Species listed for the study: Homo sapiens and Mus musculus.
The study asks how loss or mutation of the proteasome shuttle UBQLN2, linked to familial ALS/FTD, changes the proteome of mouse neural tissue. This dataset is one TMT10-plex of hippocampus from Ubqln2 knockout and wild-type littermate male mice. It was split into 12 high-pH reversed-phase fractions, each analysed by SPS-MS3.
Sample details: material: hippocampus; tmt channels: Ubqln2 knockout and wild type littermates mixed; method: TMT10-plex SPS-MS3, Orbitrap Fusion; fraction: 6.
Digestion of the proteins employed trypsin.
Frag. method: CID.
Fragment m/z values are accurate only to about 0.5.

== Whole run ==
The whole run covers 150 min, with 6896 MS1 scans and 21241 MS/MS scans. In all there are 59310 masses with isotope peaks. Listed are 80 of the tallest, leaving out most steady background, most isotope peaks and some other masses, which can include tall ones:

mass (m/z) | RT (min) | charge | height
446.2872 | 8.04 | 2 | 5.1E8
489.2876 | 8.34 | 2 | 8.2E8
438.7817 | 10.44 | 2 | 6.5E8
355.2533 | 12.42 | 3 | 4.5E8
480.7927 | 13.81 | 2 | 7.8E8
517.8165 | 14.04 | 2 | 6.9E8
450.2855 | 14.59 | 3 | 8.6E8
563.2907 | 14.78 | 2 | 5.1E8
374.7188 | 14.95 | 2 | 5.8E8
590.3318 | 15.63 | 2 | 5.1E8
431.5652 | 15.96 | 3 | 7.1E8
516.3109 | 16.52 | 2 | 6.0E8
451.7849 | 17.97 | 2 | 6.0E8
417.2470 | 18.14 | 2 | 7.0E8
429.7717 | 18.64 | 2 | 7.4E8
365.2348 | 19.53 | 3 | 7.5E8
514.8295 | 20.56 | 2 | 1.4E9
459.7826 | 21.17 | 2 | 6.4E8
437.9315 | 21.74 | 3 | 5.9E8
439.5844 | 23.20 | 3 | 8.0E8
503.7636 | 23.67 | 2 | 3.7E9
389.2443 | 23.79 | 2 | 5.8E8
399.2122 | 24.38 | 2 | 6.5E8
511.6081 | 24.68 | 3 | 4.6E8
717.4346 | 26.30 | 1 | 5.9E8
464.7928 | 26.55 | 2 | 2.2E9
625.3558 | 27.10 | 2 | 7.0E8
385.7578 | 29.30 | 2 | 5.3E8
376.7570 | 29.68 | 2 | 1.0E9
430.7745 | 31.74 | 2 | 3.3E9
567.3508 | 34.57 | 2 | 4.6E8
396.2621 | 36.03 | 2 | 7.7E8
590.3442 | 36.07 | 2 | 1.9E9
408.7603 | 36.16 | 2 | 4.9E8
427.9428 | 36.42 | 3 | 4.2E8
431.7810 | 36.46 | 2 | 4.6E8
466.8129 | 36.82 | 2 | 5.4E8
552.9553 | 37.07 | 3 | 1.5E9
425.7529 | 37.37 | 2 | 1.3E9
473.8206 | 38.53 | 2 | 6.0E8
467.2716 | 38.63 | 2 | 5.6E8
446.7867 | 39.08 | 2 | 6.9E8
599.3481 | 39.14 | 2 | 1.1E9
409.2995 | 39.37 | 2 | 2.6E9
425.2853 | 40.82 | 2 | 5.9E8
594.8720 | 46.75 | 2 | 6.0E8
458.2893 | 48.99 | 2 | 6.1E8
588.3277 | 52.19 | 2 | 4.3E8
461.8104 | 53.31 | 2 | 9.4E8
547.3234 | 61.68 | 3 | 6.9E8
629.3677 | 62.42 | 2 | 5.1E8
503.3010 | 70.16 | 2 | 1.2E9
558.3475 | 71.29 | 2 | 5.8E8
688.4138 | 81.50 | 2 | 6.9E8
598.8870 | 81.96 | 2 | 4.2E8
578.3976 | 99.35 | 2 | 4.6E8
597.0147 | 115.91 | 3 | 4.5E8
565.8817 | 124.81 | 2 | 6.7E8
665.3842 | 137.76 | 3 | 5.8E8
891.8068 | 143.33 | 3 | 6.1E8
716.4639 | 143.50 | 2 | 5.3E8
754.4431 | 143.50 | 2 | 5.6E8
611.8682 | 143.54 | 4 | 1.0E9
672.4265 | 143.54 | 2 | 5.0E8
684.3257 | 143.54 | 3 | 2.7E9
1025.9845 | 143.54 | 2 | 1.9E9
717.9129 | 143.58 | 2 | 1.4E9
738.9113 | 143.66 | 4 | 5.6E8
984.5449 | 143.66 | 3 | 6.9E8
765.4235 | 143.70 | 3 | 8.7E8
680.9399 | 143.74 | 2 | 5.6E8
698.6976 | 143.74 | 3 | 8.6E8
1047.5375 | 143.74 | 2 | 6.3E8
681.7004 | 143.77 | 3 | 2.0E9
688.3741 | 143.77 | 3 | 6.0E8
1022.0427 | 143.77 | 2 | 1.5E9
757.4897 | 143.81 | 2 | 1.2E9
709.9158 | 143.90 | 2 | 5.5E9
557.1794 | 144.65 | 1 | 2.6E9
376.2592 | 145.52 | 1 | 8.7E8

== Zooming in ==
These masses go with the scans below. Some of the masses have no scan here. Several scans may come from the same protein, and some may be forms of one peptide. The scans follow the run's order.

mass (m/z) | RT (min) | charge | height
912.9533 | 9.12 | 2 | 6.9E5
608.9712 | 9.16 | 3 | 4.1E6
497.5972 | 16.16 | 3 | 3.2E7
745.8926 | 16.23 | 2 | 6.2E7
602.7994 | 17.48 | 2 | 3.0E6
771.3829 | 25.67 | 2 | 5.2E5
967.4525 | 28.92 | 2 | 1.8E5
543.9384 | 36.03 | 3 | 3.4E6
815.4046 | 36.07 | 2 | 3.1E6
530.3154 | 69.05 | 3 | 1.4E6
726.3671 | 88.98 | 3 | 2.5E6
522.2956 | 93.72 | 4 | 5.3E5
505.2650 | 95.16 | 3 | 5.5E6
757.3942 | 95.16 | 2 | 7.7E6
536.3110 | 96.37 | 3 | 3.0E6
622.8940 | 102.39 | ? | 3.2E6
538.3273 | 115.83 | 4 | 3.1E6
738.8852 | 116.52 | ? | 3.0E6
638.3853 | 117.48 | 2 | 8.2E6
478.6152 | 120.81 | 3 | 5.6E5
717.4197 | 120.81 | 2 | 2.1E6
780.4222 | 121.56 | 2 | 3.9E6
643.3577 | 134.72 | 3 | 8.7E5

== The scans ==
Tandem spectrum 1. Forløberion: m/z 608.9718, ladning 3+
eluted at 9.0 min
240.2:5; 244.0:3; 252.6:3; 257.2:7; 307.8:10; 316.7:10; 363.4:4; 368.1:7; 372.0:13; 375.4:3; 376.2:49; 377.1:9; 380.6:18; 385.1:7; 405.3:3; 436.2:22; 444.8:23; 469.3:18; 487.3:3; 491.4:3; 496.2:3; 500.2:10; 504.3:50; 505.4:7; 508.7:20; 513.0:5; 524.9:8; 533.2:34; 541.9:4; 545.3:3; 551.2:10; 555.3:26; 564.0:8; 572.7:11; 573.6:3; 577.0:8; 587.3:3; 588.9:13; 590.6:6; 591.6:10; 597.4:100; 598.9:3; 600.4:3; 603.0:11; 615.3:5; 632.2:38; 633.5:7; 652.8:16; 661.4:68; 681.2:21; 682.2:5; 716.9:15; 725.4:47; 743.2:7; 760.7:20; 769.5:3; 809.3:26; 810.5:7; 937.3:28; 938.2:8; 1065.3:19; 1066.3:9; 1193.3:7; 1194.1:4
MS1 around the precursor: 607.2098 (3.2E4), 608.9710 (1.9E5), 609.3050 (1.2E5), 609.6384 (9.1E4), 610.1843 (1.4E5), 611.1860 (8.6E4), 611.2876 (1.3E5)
Potential peptides:
- [+42.0106]-MNHQQQQQQQQK[+229.1629], 99%
Peak annotations: y(1) = 376.2 | y(2) = 504.3 | y(2)(2+) = 252.6 | y(3) = 632.2 | y(3)(2+) = 316.7 | y(4)(2+) = 380.6 | y(5)(2+) = 444.8 | y(6)(2+) = 508.7 | y(7)(2+) = 572.7 | y(10)(2+) = 769.5 | y(11)(3+) = 551.2 | b(5) = 681.2 | b(6) = 809.3 | b(6)(2+) = 405.3 | b(7) = 937.3 | b(7)(2+) = 469.3 | b(8) = 1065.3 | b(8)(2+) = 533.2 | b(9)(2+) = 597.4 | b(10)(2+) = 661.4 | b(11)(2+) = 725.4 | y(3)-NH3 = 615.3 | y(4)-NH3 = 743.2 | b(10)-NH3(2+) or b(10)-H2O(2+) = 652.8 | precursor-H2O(3+) = 603.0 | y(1) M+1 = 377.1 | y(2) M+1 = 505.4 | b(5) M+1 = 682.2 | b(7) M+1 = 938.2 | b(8) M+1 = 1066.3

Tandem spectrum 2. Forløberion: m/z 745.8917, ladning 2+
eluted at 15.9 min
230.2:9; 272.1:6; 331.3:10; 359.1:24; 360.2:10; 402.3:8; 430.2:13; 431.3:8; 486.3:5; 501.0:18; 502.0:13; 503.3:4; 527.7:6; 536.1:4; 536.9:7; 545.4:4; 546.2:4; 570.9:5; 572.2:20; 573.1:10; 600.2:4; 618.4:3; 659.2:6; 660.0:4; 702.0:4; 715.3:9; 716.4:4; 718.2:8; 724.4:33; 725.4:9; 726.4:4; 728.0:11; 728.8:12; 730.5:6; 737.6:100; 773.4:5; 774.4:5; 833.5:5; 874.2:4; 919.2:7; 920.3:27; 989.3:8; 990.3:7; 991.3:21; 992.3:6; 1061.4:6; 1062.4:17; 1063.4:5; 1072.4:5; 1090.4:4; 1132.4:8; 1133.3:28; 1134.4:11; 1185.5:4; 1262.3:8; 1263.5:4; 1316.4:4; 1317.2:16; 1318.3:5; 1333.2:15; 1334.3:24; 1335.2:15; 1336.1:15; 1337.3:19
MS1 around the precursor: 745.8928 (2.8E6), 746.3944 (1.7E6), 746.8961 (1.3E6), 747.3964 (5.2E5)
Potential peptides:
- [+229.1629]-EAAASNTNTLNR, 99%
Peak annotations: y(6) = 718.2 | y(11) = 1132.4 | b(1) = 359.1 | b(2) = 430.2 | b(3) = 501.0 | b(4) = 572.2 | b(5) = 659.2 | b(6) = 773.4 | b(7) = 874.2 | b(11) = 1316.4 | y(2)-NH3 = 272.1 | y(4)-NH3 = 486.3 | y(5)-NH3 = 600.2 | b(9)-NH3 = 1072.4 | b(10)-NH3 = 1185.5 | a(1) = 331.3 | y(3) or a(2) = 402.3 | precursor-NH3(2+) = 737.6 | b(4) M+1 = 573.1 | b(5) M+1 = 660.0

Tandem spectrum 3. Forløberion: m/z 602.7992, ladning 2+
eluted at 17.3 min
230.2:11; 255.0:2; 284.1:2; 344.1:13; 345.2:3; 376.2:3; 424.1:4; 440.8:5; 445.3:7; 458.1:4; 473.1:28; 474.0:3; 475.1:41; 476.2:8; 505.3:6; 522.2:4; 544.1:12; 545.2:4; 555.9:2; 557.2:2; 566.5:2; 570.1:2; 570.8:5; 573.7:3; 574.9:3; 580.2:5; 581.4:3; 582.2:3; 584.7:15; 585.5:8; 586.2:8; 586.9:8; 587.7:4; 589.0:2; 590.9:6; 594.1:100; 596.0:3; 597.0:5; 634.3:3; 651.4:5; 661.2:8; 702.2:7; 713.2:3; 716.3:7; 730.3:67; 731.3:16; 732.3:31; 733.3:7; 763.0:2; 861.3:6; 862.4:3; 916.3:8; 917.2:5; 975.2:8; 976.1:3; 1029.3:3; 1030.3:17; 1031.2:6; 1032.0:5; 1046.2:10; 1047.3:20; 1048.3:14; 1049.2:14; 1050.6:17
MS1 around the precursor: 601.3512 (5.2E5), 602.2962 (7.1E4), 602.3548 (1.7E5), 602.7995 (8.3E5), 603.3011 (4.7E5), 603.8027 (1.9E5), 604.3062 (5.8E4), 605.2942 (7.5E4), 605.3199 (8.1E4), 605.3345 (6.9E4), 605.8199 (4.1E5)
Potential peptides:
- [+229.1629]-NEAGEWNR, 99%
Peak annotations: y(3) = 475.1 | y(5) = 661.2 | y(6) = 732.3 | y(7) = 861.3 | b(1) = 344.1 | b(2) = 473.1 | b(3) = 544.1 | b(5) = 730.3 | b(6) = 916.3 | b(7) = 1030.3 | y(3)-NH3 = 458.1 | y(4)-H2O = 586.2 | b(5)-NH3 = 713.2 | a(5) = 702.2 | precursor-H2O(2+) = 594.1 | b(2) M+1 = 474.0 | y(3) M+1 = 476.2 | b(3) M+1 = 545.2 | b(5) M+1 = 731.3 | y(6) M+1 = 733.3 | y(7) M+1 = 862.4 | b(6) M+1 = 917.2 | b(7) M+1 = 1031.2

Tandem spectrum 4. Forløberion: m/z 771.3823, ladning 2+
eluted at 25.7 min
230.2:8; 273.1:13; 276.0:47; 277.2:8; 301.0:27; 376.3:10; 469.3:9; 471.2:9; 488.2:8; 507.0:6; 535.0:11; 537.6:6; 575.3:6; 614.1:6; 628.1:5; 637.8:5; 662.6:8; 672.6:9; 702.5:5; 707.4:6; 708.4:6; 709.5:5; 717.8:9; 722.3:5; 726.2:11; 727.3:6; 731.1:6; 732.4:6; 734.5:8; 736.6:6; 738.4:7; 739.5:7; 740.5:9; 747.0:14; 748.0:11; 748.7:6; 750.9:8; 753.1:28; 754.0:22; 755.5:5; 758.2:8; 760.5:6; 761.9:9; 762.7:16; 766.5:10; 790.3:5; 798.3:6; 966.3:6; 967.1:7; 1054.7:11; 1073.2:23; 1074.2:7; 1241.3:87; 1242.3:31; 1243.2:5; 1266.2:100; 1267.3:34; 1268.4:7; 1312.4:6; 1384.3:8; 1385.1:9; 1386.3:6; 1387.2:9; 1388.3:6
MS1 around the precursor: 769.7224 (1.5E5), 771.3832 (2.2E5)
Potential peptides:
- [+229.1629]-APAPAEGC[+57.0215]APDTR, 98%
Peak annotations: y(2) = 276.0 | y(4) = 488.2 | y(10) = 1073.2 | y(12) = 1241.3 | b(1) = 301.0 | b(3) = 469.3 | b(11) = 1266.2 | y(7)-H2O = 758.2 | a(1) = 273.1 | y(10) M+1 = 1074.2 | y(12) M+1 = 1242.3 | b(11) M+1 = 1267.3

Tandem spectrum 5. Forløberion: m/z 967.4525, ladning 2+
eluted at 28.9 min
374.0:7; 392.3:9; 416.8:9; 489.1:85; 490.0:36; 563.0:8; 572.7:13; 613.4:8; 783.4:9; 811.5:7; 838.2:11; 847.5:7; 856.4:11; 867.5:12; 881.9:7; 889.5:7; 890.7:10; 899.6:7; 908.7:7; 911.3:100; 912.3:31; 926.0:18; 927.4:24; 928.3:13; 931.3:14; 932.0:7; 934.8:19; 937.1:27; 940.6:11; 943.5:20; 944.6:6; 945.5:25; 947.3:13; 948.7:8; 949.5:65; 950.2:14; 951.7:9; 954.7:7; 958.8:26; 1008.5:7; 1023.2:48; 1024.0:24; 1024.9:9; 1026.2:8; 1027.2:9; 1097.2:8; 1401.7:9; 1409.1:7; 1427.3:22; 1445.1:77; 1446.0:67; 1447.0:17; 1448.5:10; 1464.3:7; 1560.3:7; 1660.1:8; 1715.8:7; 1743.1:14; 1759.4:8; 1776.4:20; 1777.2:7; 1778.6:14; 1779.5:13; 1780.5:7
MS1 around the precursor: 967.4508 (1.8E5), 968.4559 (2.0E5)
Potential peptides:
- [+229.1629]-GSDGSTSSDTTSNSFVR, 90%
Peak annotations: y(8) = 911.3 | y(9) = 1026.2 | b(2) = 374.0 | b(3) = 489.1 | b(9) = 1023.2 | y(9)-H2O = 1008.5 | b(3) M+1 = 490.0 | y(8) M+1 = 912.3

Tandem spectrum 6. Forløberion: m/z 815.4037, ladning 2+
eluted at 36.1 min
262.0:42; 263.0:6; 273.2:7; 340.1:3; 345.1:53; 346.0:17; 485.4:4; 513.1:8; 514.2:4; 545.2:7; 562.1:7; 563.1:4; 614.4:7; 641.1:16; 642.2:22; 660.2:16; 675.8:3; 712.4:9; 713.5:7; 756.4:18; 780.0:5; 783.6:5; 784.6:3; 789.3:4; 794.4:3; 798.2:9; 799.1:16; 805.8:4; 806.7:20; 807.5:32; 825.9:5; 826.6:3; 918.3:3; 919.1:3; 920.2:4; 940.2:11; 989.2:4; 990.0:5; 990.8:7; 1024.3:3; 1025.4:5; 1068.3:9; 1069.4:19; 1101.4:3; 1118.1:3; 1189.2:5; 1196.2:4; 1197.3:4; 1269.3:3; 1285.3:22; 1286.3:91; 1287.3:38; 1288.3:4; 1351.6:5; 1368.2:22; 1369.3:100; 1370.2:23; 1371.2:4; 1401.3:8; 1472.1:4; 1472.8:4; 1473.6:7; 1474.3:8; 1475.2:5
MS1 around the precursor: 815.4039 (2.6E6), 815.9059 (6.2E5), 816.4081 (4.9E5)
Potential peptides:
- [+229.1629]-DPAQALNEQGDSR, 99%
Peak annotations: y(2) = 262.0 | y(5) = 562.1 | y(8) = 918.3 | y(9) = 989.2 | y(12) = 1285.3 | b(1) = 345.1 | b(3) = 513.1 | b(4) = 641.1 | b(5) = 712.4 | b(8) = 1068.3 | y(5)-NH3 = 545.2

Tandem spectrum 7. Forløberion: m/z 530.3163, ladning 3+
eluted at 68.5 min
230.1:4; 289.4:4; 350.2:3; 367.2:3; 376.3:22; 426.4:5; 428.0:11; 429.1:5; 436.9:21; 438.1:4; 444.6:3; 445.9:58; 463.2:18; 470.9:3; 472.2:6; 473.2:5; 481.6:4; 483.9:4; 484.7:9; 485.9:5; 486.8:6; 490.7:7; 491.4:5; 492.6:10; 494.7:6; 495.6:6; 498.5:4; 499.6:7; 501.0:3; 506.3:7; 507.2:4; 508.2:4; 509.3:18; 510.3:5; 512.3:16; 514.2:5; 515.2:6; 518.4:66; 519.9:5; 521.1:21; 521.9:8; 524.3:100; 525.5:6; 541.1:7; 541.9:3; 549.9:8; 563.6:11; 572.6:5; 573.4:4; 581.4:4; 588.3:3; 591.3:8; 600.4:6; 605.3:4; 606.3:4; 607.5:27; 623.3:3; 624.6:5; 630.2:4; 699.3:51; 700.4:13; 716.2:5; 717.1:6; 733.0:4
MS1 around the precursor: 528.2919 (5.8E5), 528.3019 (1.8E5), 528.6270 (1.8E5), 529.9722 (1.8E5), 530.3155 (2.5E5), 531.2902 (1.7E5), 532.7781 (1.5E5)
Potential peptides:
- [+229.1629]-GEALVPTTQSK[+229.1629], 98%
Peak annotations: y(1) = 376.3 | y(2) = 463.2 | y(3) = 591.3 | y(6)(2+) = 445.9 | b(4) = 600.4 | b(5) = 699.3 | b(9)(2+) = 563.6 | b(10)(2+) = 607.5 | y(6)-H2O(2+) = 436.9 | precursor-H2O(3+) = 524.3 | b(5) M+1 = 700.4

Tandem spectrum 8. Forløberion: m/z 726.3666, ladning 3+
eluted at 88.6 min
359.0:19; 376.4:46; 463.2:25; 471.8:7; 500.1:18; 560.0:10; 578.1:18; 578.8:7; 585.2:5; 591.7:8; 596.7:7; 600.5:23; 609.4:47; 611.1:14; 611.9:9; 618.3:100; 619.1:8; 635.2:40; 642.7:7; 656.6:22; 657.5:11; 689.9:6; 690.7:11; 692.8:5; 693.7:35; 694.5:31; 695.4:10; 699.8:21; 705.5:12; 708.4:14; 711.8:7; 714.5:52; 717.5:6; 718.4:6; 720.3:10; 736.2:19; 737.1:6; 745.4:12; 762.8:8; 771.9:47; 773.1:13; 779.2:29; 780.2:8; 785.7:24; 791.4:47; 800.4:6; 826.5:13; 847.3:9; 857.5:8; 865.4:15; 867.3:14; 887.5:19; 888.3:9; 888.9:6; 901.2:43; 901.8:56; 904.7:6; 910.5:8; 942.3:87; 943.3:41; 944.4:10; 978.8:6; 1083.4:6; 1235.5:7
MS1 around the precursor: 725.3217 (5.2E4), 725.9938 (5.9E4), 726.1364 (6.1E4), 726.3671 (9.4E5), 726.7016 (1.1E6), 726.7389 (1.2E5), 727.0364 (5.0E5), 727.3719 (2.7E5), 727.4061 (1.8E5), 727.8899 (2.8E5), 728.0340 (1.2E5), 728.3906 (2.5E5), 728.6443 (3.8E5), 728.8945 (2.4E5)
Potential peptides:
- [+229.1629]-EPPPEYPC[+57.0215]IETGDSK[+229.1629], 99%
Peak annotations: y(2) = 463.2 | y(3) = 578.1 | y(4) = 635.2 | y(5) = 736.2 | y(6) = 865.4 | y(9) = 1235.5 | y(9)(2+) = 618.3 | y(10)(2+) = 699.8 | b(1) = 359.0 | b(5) = 779.2 | b(6) = 942.3 | b(8)(2+) = 600.5 | b(9)(2+) = 656.6 | b(11)(2+) = 771.9 | b(12)(2+) = 800.4 | b(14)(2+) = 901.8 | y(6)-H2O = 847.3 | y(10)-H2O(2+) = 690.7 | b(11)-H2O(2+) = 762.8 | b(12)-H2O(2+) = 791.4 | precursor-H2O(3+) = 720.3 | y(5) M+1 = 737.1 | b(5) M+1 = 780.2 | b(6) M+1 = 943.3

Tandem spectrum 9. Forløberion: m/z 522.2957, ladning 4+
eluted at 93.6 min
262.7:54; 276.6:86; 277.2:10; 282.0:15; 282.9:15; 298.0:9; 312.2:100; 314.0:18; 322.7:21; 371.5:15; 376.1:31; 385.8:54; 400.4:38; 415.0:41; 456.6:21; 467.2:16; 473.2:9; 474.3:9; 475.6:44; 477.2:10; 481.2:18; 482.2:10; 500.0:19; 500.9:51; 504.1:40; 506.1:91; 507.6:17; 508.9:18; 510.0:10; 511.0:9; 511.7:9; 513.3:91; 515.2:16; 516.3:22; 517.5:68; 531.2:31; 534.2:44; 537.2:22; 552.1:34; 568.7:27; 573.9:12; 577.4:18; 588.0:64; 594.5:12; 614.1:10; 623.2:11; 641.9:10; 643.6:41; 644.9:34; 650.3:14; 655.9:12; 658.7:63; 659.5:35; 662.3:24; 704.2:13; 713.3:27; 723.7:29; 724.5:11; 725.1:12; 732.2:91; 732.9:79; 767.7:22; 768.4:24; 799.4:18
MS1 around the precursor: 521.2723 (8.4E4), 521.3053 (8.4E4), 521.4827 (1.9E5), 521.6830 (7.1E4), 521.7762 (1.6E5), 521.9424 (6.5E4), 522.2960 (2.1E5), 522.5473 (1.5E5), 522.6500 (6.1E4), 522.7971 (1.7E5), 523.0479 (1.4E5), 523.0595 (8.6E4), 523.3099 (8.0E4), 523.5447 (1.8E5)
Potential peptides:
- [+229.1629]-GQHAFYQLIHQGTK[+229.1629], 99%
Peak annotations: y(1) = 376.1 | y(2) = 477.2 | y(3) = 534.2 | y(4) = 662.3 | y(5) = 799.4 | y(7)(2+) = 513.3 | y(8)(2+) = 577.4 | y(9)(2+) = 658.7 | y(10)(2+) = 732.2 | b(2) = 415.0 | b(3) = 552.1 | b(3)(2+) = 276.6 | b(4) = 623.2 | b(4)(2+) = 312.2 | b(6)(2+) = 467.2 | b(7)(2+) = 531.2 | b(8)(2+) = 588.0 | y(11)(2+) or b(11)-H2O(2+) = 767.7

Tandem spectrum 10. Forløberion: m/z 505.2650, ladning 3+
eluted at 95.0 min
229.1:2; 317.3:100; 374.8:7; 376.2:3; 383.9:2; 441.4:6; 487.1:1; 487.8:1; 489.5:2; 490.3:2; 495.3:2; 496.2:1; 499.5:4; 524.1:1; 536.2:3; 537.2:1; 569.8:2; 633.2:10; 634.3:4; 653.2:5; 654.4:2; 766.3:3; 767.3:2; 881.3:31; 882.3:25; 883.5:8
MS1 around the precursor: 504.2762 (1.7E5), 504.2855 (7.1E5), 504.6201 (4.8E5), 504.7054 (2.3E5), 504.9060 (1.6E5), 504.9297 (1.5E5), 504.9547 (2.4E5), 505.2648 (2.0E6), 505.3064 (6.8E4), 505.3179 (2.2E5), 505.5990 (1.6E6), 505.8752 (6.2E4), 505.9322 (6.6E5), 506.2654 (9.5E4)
Potential peptides:
- [+229.1629]-YMELDPC[+57.0215]K[+229.1629], 99%
Peak annotations: y(1) = 376.2 | y(2) = 536.2 | y(3) = 633.2 | y(3)(2+) = 317.3 | b(2) = 524.1 | b(3) = 653.2 | b(4) = 766.3 | b(4)(2+) = 383.9 | b(5) = 881.3 | b(5)(2+) = 441.4 | precursor-H2O(3+) = 499.5 | y(2) M+1 = 537.2 | y(3) M+1 = 634.3 | b(4) M+1 = 767.3

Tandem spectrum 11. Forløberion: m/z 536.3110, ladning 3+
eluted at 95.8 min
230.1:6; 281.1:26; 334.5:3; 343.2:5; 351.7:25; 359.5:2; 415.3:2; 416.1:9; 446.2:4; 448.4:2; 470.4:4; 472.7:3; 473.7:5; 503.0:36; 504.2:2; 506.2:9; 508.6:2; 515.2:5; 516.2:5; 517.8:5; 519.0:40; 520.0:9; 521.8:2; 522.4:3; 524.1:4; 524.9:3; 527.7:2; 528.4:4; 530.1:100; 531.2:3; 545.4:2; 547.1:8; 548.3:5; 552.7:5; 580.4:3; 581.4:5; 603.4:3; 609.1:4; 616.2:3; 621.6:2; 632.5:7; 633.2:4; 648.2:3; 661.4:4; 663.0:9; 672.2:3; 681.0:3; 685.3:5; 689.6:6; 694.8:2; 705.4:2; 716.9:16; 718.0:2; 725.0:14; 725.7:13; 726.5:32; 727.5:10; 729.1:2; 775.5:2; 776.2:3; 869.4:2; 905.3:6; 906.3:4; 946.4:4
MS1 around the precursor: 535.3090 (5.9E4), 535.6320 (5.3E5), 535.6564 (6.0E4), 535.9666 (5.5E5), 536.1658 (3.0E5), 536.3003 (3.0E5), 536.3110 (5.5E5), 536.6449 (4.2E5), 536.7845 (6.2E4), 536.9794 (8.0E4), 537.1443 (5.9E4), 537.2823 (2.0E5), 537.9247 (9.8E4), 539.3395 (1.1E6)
Potential peptides:
- [+229.1629]-IC[+57.0215]C[+57.0215]LEGLK[+229.1629]R, 95%
Peak annotations: y(4)(2+) = 351.7 | y(5)(2+) = 416.1 | y(7)(2+) = 552.7 | b(2) = 503.0 | b(3) = 663.0 | b(4) = 776.2 | b(5) = 905.3 | b(8)(2+) = 716.9 | precursor-H2O(3+) = 530.1 | b(2) M+1 = 504.2 | b(5) M+1 = 906.3

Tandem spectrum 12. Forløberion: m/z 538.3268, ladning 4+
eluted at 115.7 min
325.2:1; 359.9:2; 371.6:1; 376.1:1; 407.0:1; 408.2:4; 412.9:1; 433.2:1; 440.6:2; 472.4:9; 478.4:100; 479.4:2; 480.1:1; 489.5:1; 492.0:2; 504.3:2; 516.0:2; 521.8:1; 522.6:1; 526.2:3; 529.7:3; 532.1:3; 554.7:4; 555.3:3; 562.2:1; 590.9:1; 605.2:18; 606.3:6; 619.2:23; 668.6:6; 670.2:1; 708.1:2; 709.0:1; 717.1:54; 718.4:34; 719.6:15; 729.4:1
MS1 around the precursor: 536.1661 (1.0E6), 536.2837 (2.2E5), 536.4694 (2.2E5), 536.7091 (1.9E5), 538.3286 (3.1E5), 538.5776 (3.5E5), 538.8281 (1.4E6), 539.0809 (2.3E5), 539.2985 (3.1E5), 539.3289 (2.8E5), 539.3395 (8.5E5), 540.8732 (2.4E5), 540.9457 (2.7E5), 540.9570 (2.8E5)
Potential peptides:
- [+229.1629]-DFLIPVQTQHPIRK[+229.1629], 99%
Peak annotations: y(2) = 532.1 | y(6)(2+) = 504.3 | y(7)(2+) = 554.7 | y(8)(2+) = 619.2 | y(10)(2+) = 717.1 | y(10)(3+) = 478.4 | y(11)(3+) = 516.0 | b(3) = 605.2 | b(3) M+1 = 606.3

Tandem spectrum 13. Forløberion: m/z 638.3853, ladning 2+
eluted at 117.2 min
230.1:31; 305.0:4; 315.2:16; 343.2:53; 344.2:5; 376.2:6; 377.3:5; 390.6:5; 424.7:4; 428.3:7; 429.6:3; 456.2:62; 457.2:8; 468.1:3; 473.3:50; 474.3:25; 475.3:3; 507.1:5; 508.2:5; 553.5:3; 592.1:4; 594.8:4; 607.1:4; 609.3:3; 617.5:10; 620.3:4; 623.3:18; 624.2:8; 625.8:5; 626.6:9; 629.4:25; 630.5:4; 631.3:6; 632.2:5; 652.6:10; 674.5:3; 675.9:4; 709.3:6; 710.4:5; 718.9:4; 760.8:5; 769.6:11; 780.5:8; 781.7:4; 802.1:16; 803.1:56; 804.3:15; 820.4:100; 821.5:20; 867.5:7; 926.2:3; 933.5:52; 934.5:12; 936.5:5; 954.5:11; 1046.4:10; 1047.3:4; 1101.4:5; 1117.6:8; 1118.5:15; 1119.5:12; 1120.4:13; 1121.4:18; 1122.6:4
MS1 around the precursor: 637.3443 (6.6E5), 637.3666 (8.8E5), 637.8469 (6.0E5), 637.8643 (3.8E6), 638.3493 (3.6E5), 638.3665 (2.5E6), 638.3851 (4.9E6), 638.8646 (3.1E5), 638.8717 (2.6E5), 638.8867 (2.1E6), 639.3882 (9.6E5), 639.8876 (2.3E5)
Potential peptides:
- [+229.1629]-ILPVGASSFR, 99%
Peak annotations: y(8) = 820.4 | y(9) = 933.5 | b(1) = 343.2 | b(2) = 456.2 | b(4) = 652.6 | b(5) = 709.3 | b(6) = 780.5 | b(7) = 867.5 | b(8) = 954.5 | y(2)-NH3 = 305.0 | b(8)-H2O = 936.5 | a(1) = 315.2 | a(2) = 428.3 | precursor-H2O(2+) = 629.4 | b(2) M+1 = 457.2 | y(8) M+1 = 821.5 | y(9) M+1 = 934.5

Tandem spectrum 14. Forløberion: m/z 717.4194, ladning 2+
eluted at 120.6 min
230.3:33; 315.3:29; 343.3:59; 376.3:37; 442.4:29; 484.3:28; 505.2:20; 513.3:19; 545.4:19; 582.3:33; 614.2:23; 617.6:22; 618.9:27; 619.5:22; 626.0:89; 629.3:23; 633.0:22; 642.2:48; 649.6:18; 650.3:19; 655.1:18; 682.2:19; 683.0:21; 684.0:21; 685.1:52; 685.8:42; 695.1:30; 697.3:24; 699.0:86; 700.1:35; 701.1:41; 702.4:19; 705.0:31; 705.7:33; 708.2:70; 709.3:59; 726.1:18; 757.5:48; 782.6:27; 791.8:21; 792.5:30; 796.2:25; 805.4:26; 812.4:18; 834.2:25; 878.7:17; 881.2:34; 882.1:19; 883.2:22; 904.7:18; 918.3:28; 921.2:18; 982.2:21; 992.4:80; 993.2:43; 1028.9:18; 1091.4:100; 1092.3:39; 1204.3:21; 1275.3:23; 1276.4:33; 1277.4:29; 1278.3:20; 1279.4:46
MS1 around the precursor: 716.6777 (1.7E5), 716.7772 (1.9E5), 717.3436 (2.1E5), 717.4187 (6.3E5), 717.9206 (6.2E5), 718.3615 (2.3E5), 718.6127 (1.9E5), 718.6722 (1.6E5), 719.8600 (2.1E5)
Potential peptides:
- [+229.1629]-IVAEYLNGAVR, 99%
Peak annotations: y(6) = 629.3 | y(7) = 792.5 | y(8) = 921.2 | y(9) = 992.4 | y(10) = 1091.4 | b(1) = 343.3 | b(2) = 442.4 | b(3) = 513.3 | b(4) = 642.2 | b(5) = 805.4 | b(6) = 918.3 | a(4) = 614.2 | y(6)(2+) or a(1) = 315.3 | precursor-H2O(2+) = 708.2 | y(9) M+1 = 993.2 | y(10) M+1 = 1092.3

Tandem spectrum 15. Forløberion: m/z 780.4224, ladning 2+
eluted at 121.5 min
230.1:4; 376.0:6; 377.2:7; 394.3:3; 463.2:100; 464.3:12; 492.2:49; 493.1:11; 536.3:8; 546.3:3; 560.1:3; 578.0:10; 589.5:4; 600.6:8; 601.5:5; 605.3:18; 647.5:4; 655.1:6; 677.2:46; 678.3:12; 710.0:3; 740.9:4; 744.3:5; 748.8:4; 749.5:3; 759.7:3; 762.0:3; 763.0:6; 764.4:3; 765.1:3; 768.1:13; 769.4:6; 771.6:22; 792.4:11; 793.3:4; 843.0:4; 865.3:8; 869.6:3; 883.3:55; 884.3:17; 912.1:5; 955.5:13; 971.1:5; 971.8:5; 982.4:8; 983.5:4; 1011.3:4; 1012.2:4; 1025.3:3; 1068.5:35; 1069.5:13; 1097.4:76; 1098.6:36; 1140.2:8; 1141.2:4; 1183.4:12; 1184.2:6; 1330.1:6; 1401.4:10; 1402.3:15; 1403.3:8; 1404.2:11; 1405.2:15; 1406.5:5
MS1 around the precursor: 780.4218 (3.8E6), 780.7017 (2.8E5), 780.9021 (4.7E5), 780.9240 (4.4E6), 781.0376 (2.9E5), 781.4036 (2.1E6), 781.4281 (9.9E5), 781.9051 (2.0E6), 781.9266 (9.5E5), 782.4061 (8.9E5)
Potential peptides:
- [+229.1629]-FDLYDVDSK[+229.1629], 99%
Peak annotations: y(1) = 376.0 | y(2) = 463.2 | y(3) = 578.0 | y(4) = 677.2 | y(5) = 792.4 | y(6) = 955.5 | y(7) = 1068.5 | y(8) = 1183.4 | b(1) = 377.2 | b(2) = 492.2 | b(3) = 605.3 | b(4) = 768.1 | b(5) = 883.3 | b(6) = 982.4 | b(7) = 1097.4 | y(3)-H2O = 560.1 | b(5)-H2O = 865.3 | precursor-H2O(2+) = 771.6 | y(2) M+1 = 464.3 | b(2) M+1 = 493.1 | y(4) M+1 = 678.3 | y(5) M+1 = 793.3 | b(5) M+1 = 884.3 | b(6) M+1 = 983.5 | y(7) M+1 = 1069.5 | y(8) M+1 = 1184.2

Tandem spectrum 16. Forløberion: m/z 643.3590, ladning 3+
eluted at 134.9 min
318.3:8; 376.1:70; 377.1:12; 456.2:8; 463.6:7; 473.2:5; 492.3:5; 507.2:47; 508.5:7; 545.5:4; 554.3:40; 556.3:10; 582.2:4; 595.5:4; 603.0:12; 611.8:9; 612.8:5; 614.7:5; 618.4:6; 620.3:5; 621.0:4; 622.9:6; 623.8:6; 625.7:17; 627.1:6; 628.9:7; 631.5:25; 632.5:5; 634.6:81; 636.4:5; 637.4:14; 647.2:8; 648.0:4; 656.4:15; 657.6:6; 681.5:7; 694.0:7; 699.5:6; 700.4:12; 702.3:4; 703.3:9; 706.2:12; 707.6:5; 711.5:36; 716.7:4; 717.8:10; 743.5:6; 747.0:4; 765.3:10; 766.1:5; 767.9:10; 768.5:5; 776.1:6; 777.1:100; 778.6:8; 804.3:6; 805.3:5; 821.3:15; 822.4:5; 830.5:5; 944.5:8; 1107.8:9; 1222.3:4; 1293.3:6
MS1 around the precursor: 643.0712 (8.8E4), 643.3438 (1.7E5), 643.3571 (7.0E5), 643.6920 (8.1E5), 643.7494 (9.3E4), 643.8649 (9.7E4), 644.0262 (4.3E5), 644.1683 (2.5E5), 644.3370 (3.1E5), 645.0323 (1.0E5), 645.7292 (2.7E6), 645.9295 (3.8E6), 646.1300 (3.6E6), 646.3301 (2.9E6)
Potential peptides:
- [+229.1629]-LLSLSSNYDAQMK[+229.1629], 99%
Peak annotations: y(1) = 376.1 | y(2) = 507.2 | y(4) = 706.2 | y(5) = 821.3 | b(2) = 456.2 | b(4) = 656.4 | b(5) = 743.5 | b(6) = 830.5 | b(7) = 944.5 | b(8)(2+) = 554.3 | b(9)(2+) = 611.8 | b(10)(2+) = 647.2 | b(11)(2+) = 711.5 | b(12)(2+) = 777.1 | y(5)-NH3 = 804.3 | b(9)-H2O(2+) = 603.0 | b(11)-H2O(2+) = 702.3 | b(12)-H2O(2+) = 767.9 | y(1) M+1 = 377.1 | y(5) M+1 = 822.4

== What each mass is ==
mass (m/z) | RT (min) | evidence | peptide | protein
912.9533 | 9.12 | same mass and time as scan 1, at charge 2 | [+42.0106]-MNHQQQQQQQQK[+229.1629] | Usp7
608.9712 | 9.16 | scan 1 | [+42.0106]-MNHQQQQQQQQK[+229.1629] | Usp7
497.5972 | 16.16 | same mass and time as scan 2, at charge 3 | [+229.1629]-EAAASNTNTLNR | Cacng8
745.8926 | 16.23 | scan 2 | [+229.1629]-EAAASNTNTLNR | Cacng8
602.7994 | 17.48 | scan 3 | [+229.1629]-NEAGEWNR | Cacnb2
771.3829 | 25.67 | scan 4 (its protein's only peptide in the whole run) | [+229.1629]-APAPAEGC[+57.0215]APDTR | Rnf149 (rests on one peptide)
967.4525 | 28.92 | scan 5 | [+229.1629]-GSDGSTSSDTTSNSFVR | Cacnb2
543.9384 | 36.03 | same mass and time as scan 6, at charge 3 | [+229.1629]-DPAQALNEQGDSR | Wdfy3
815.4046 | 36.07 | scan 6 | [+229.1629]-DPAQALNEQGDSR | Wdfy3
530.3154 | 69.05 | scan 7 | [+229.1629]-GEALVPTTQSK[+229.1629] | Wdfy3
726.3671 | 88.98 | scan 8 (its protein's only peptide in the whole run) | [+229.1629]-EPPPEYPC[+57.0215]IETGDSK[+229.1629] | Ntaq1 (rests on one peptide)
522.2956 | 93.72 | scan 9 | [+229.1629]-GQHAFYQLIHQGTK[+229.1629] | Gpi
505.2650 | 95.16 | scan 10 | [+229.1629]-YMELDPC[+57.0215]K[+229.1629] | Rasal1
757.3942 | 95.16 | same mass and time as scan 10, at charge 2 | [+229.1629]-YMELDPC[+57.0215]K[+229.1629] | Rasal1
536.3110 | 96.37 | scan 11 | [+229.1629]-IC[+57.0215]C[+57.0215]LEGLK[+229.1629]R | Cacng8
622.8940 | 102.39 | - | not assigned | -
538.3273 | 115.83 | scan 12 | [+229.1629]-DFLIPVQTQHPIRK[+229.1629] | Gpi
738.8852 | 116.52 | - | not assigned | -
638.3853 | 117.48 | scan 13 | [+229.1629]-ILPVGASSFR | Eno1
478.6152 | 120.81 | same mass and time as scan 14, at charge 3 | [+229.1629]-IVAEYLNGAVR | Mrpl43
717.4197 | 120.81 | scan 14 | [+229.1629]-IVAEYLNGAVR | Mrpl43
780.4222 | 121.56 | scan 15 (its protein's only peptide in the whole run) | [+229.1629]-FDLYDVDSK[+229.1629] | Cpne5 (or a close relative) (rests on one peptide)
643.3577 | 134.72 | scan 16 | [+229.1629]-LLSLSSNYDAQMK[+229.1629] | Hace1

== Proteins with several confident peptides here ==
- Scans 2 and 11: 2 peptides of Voltage-dependent calcium channel gamma-8 subunit (Cacng8, Q8VHW2). These scans cover residues 89-97 and 407-418 of its 423 residues.
- Scans 3 and 5: 2 peptides of Voltage-dependent L-type calcium channel subunit beta-2 (Cacnb2, Q8CC27). These scans cover residues 50-66 and 642-649 of its 655 residues.
- Scans 6 and 7: 2 peptides of WD repeat and FYVE domain-containing protein 3 (Wdfy3, Q6VNB8). These scans cover residues 522-534 and 2261-2271 of its 3508 residues.
- Scans 9 and 12: 2 peptides of Glucose-6-phosphate isomerase (Gpi, P06745). These scans cover residues 387-400 and 405-418 of its 558 residues.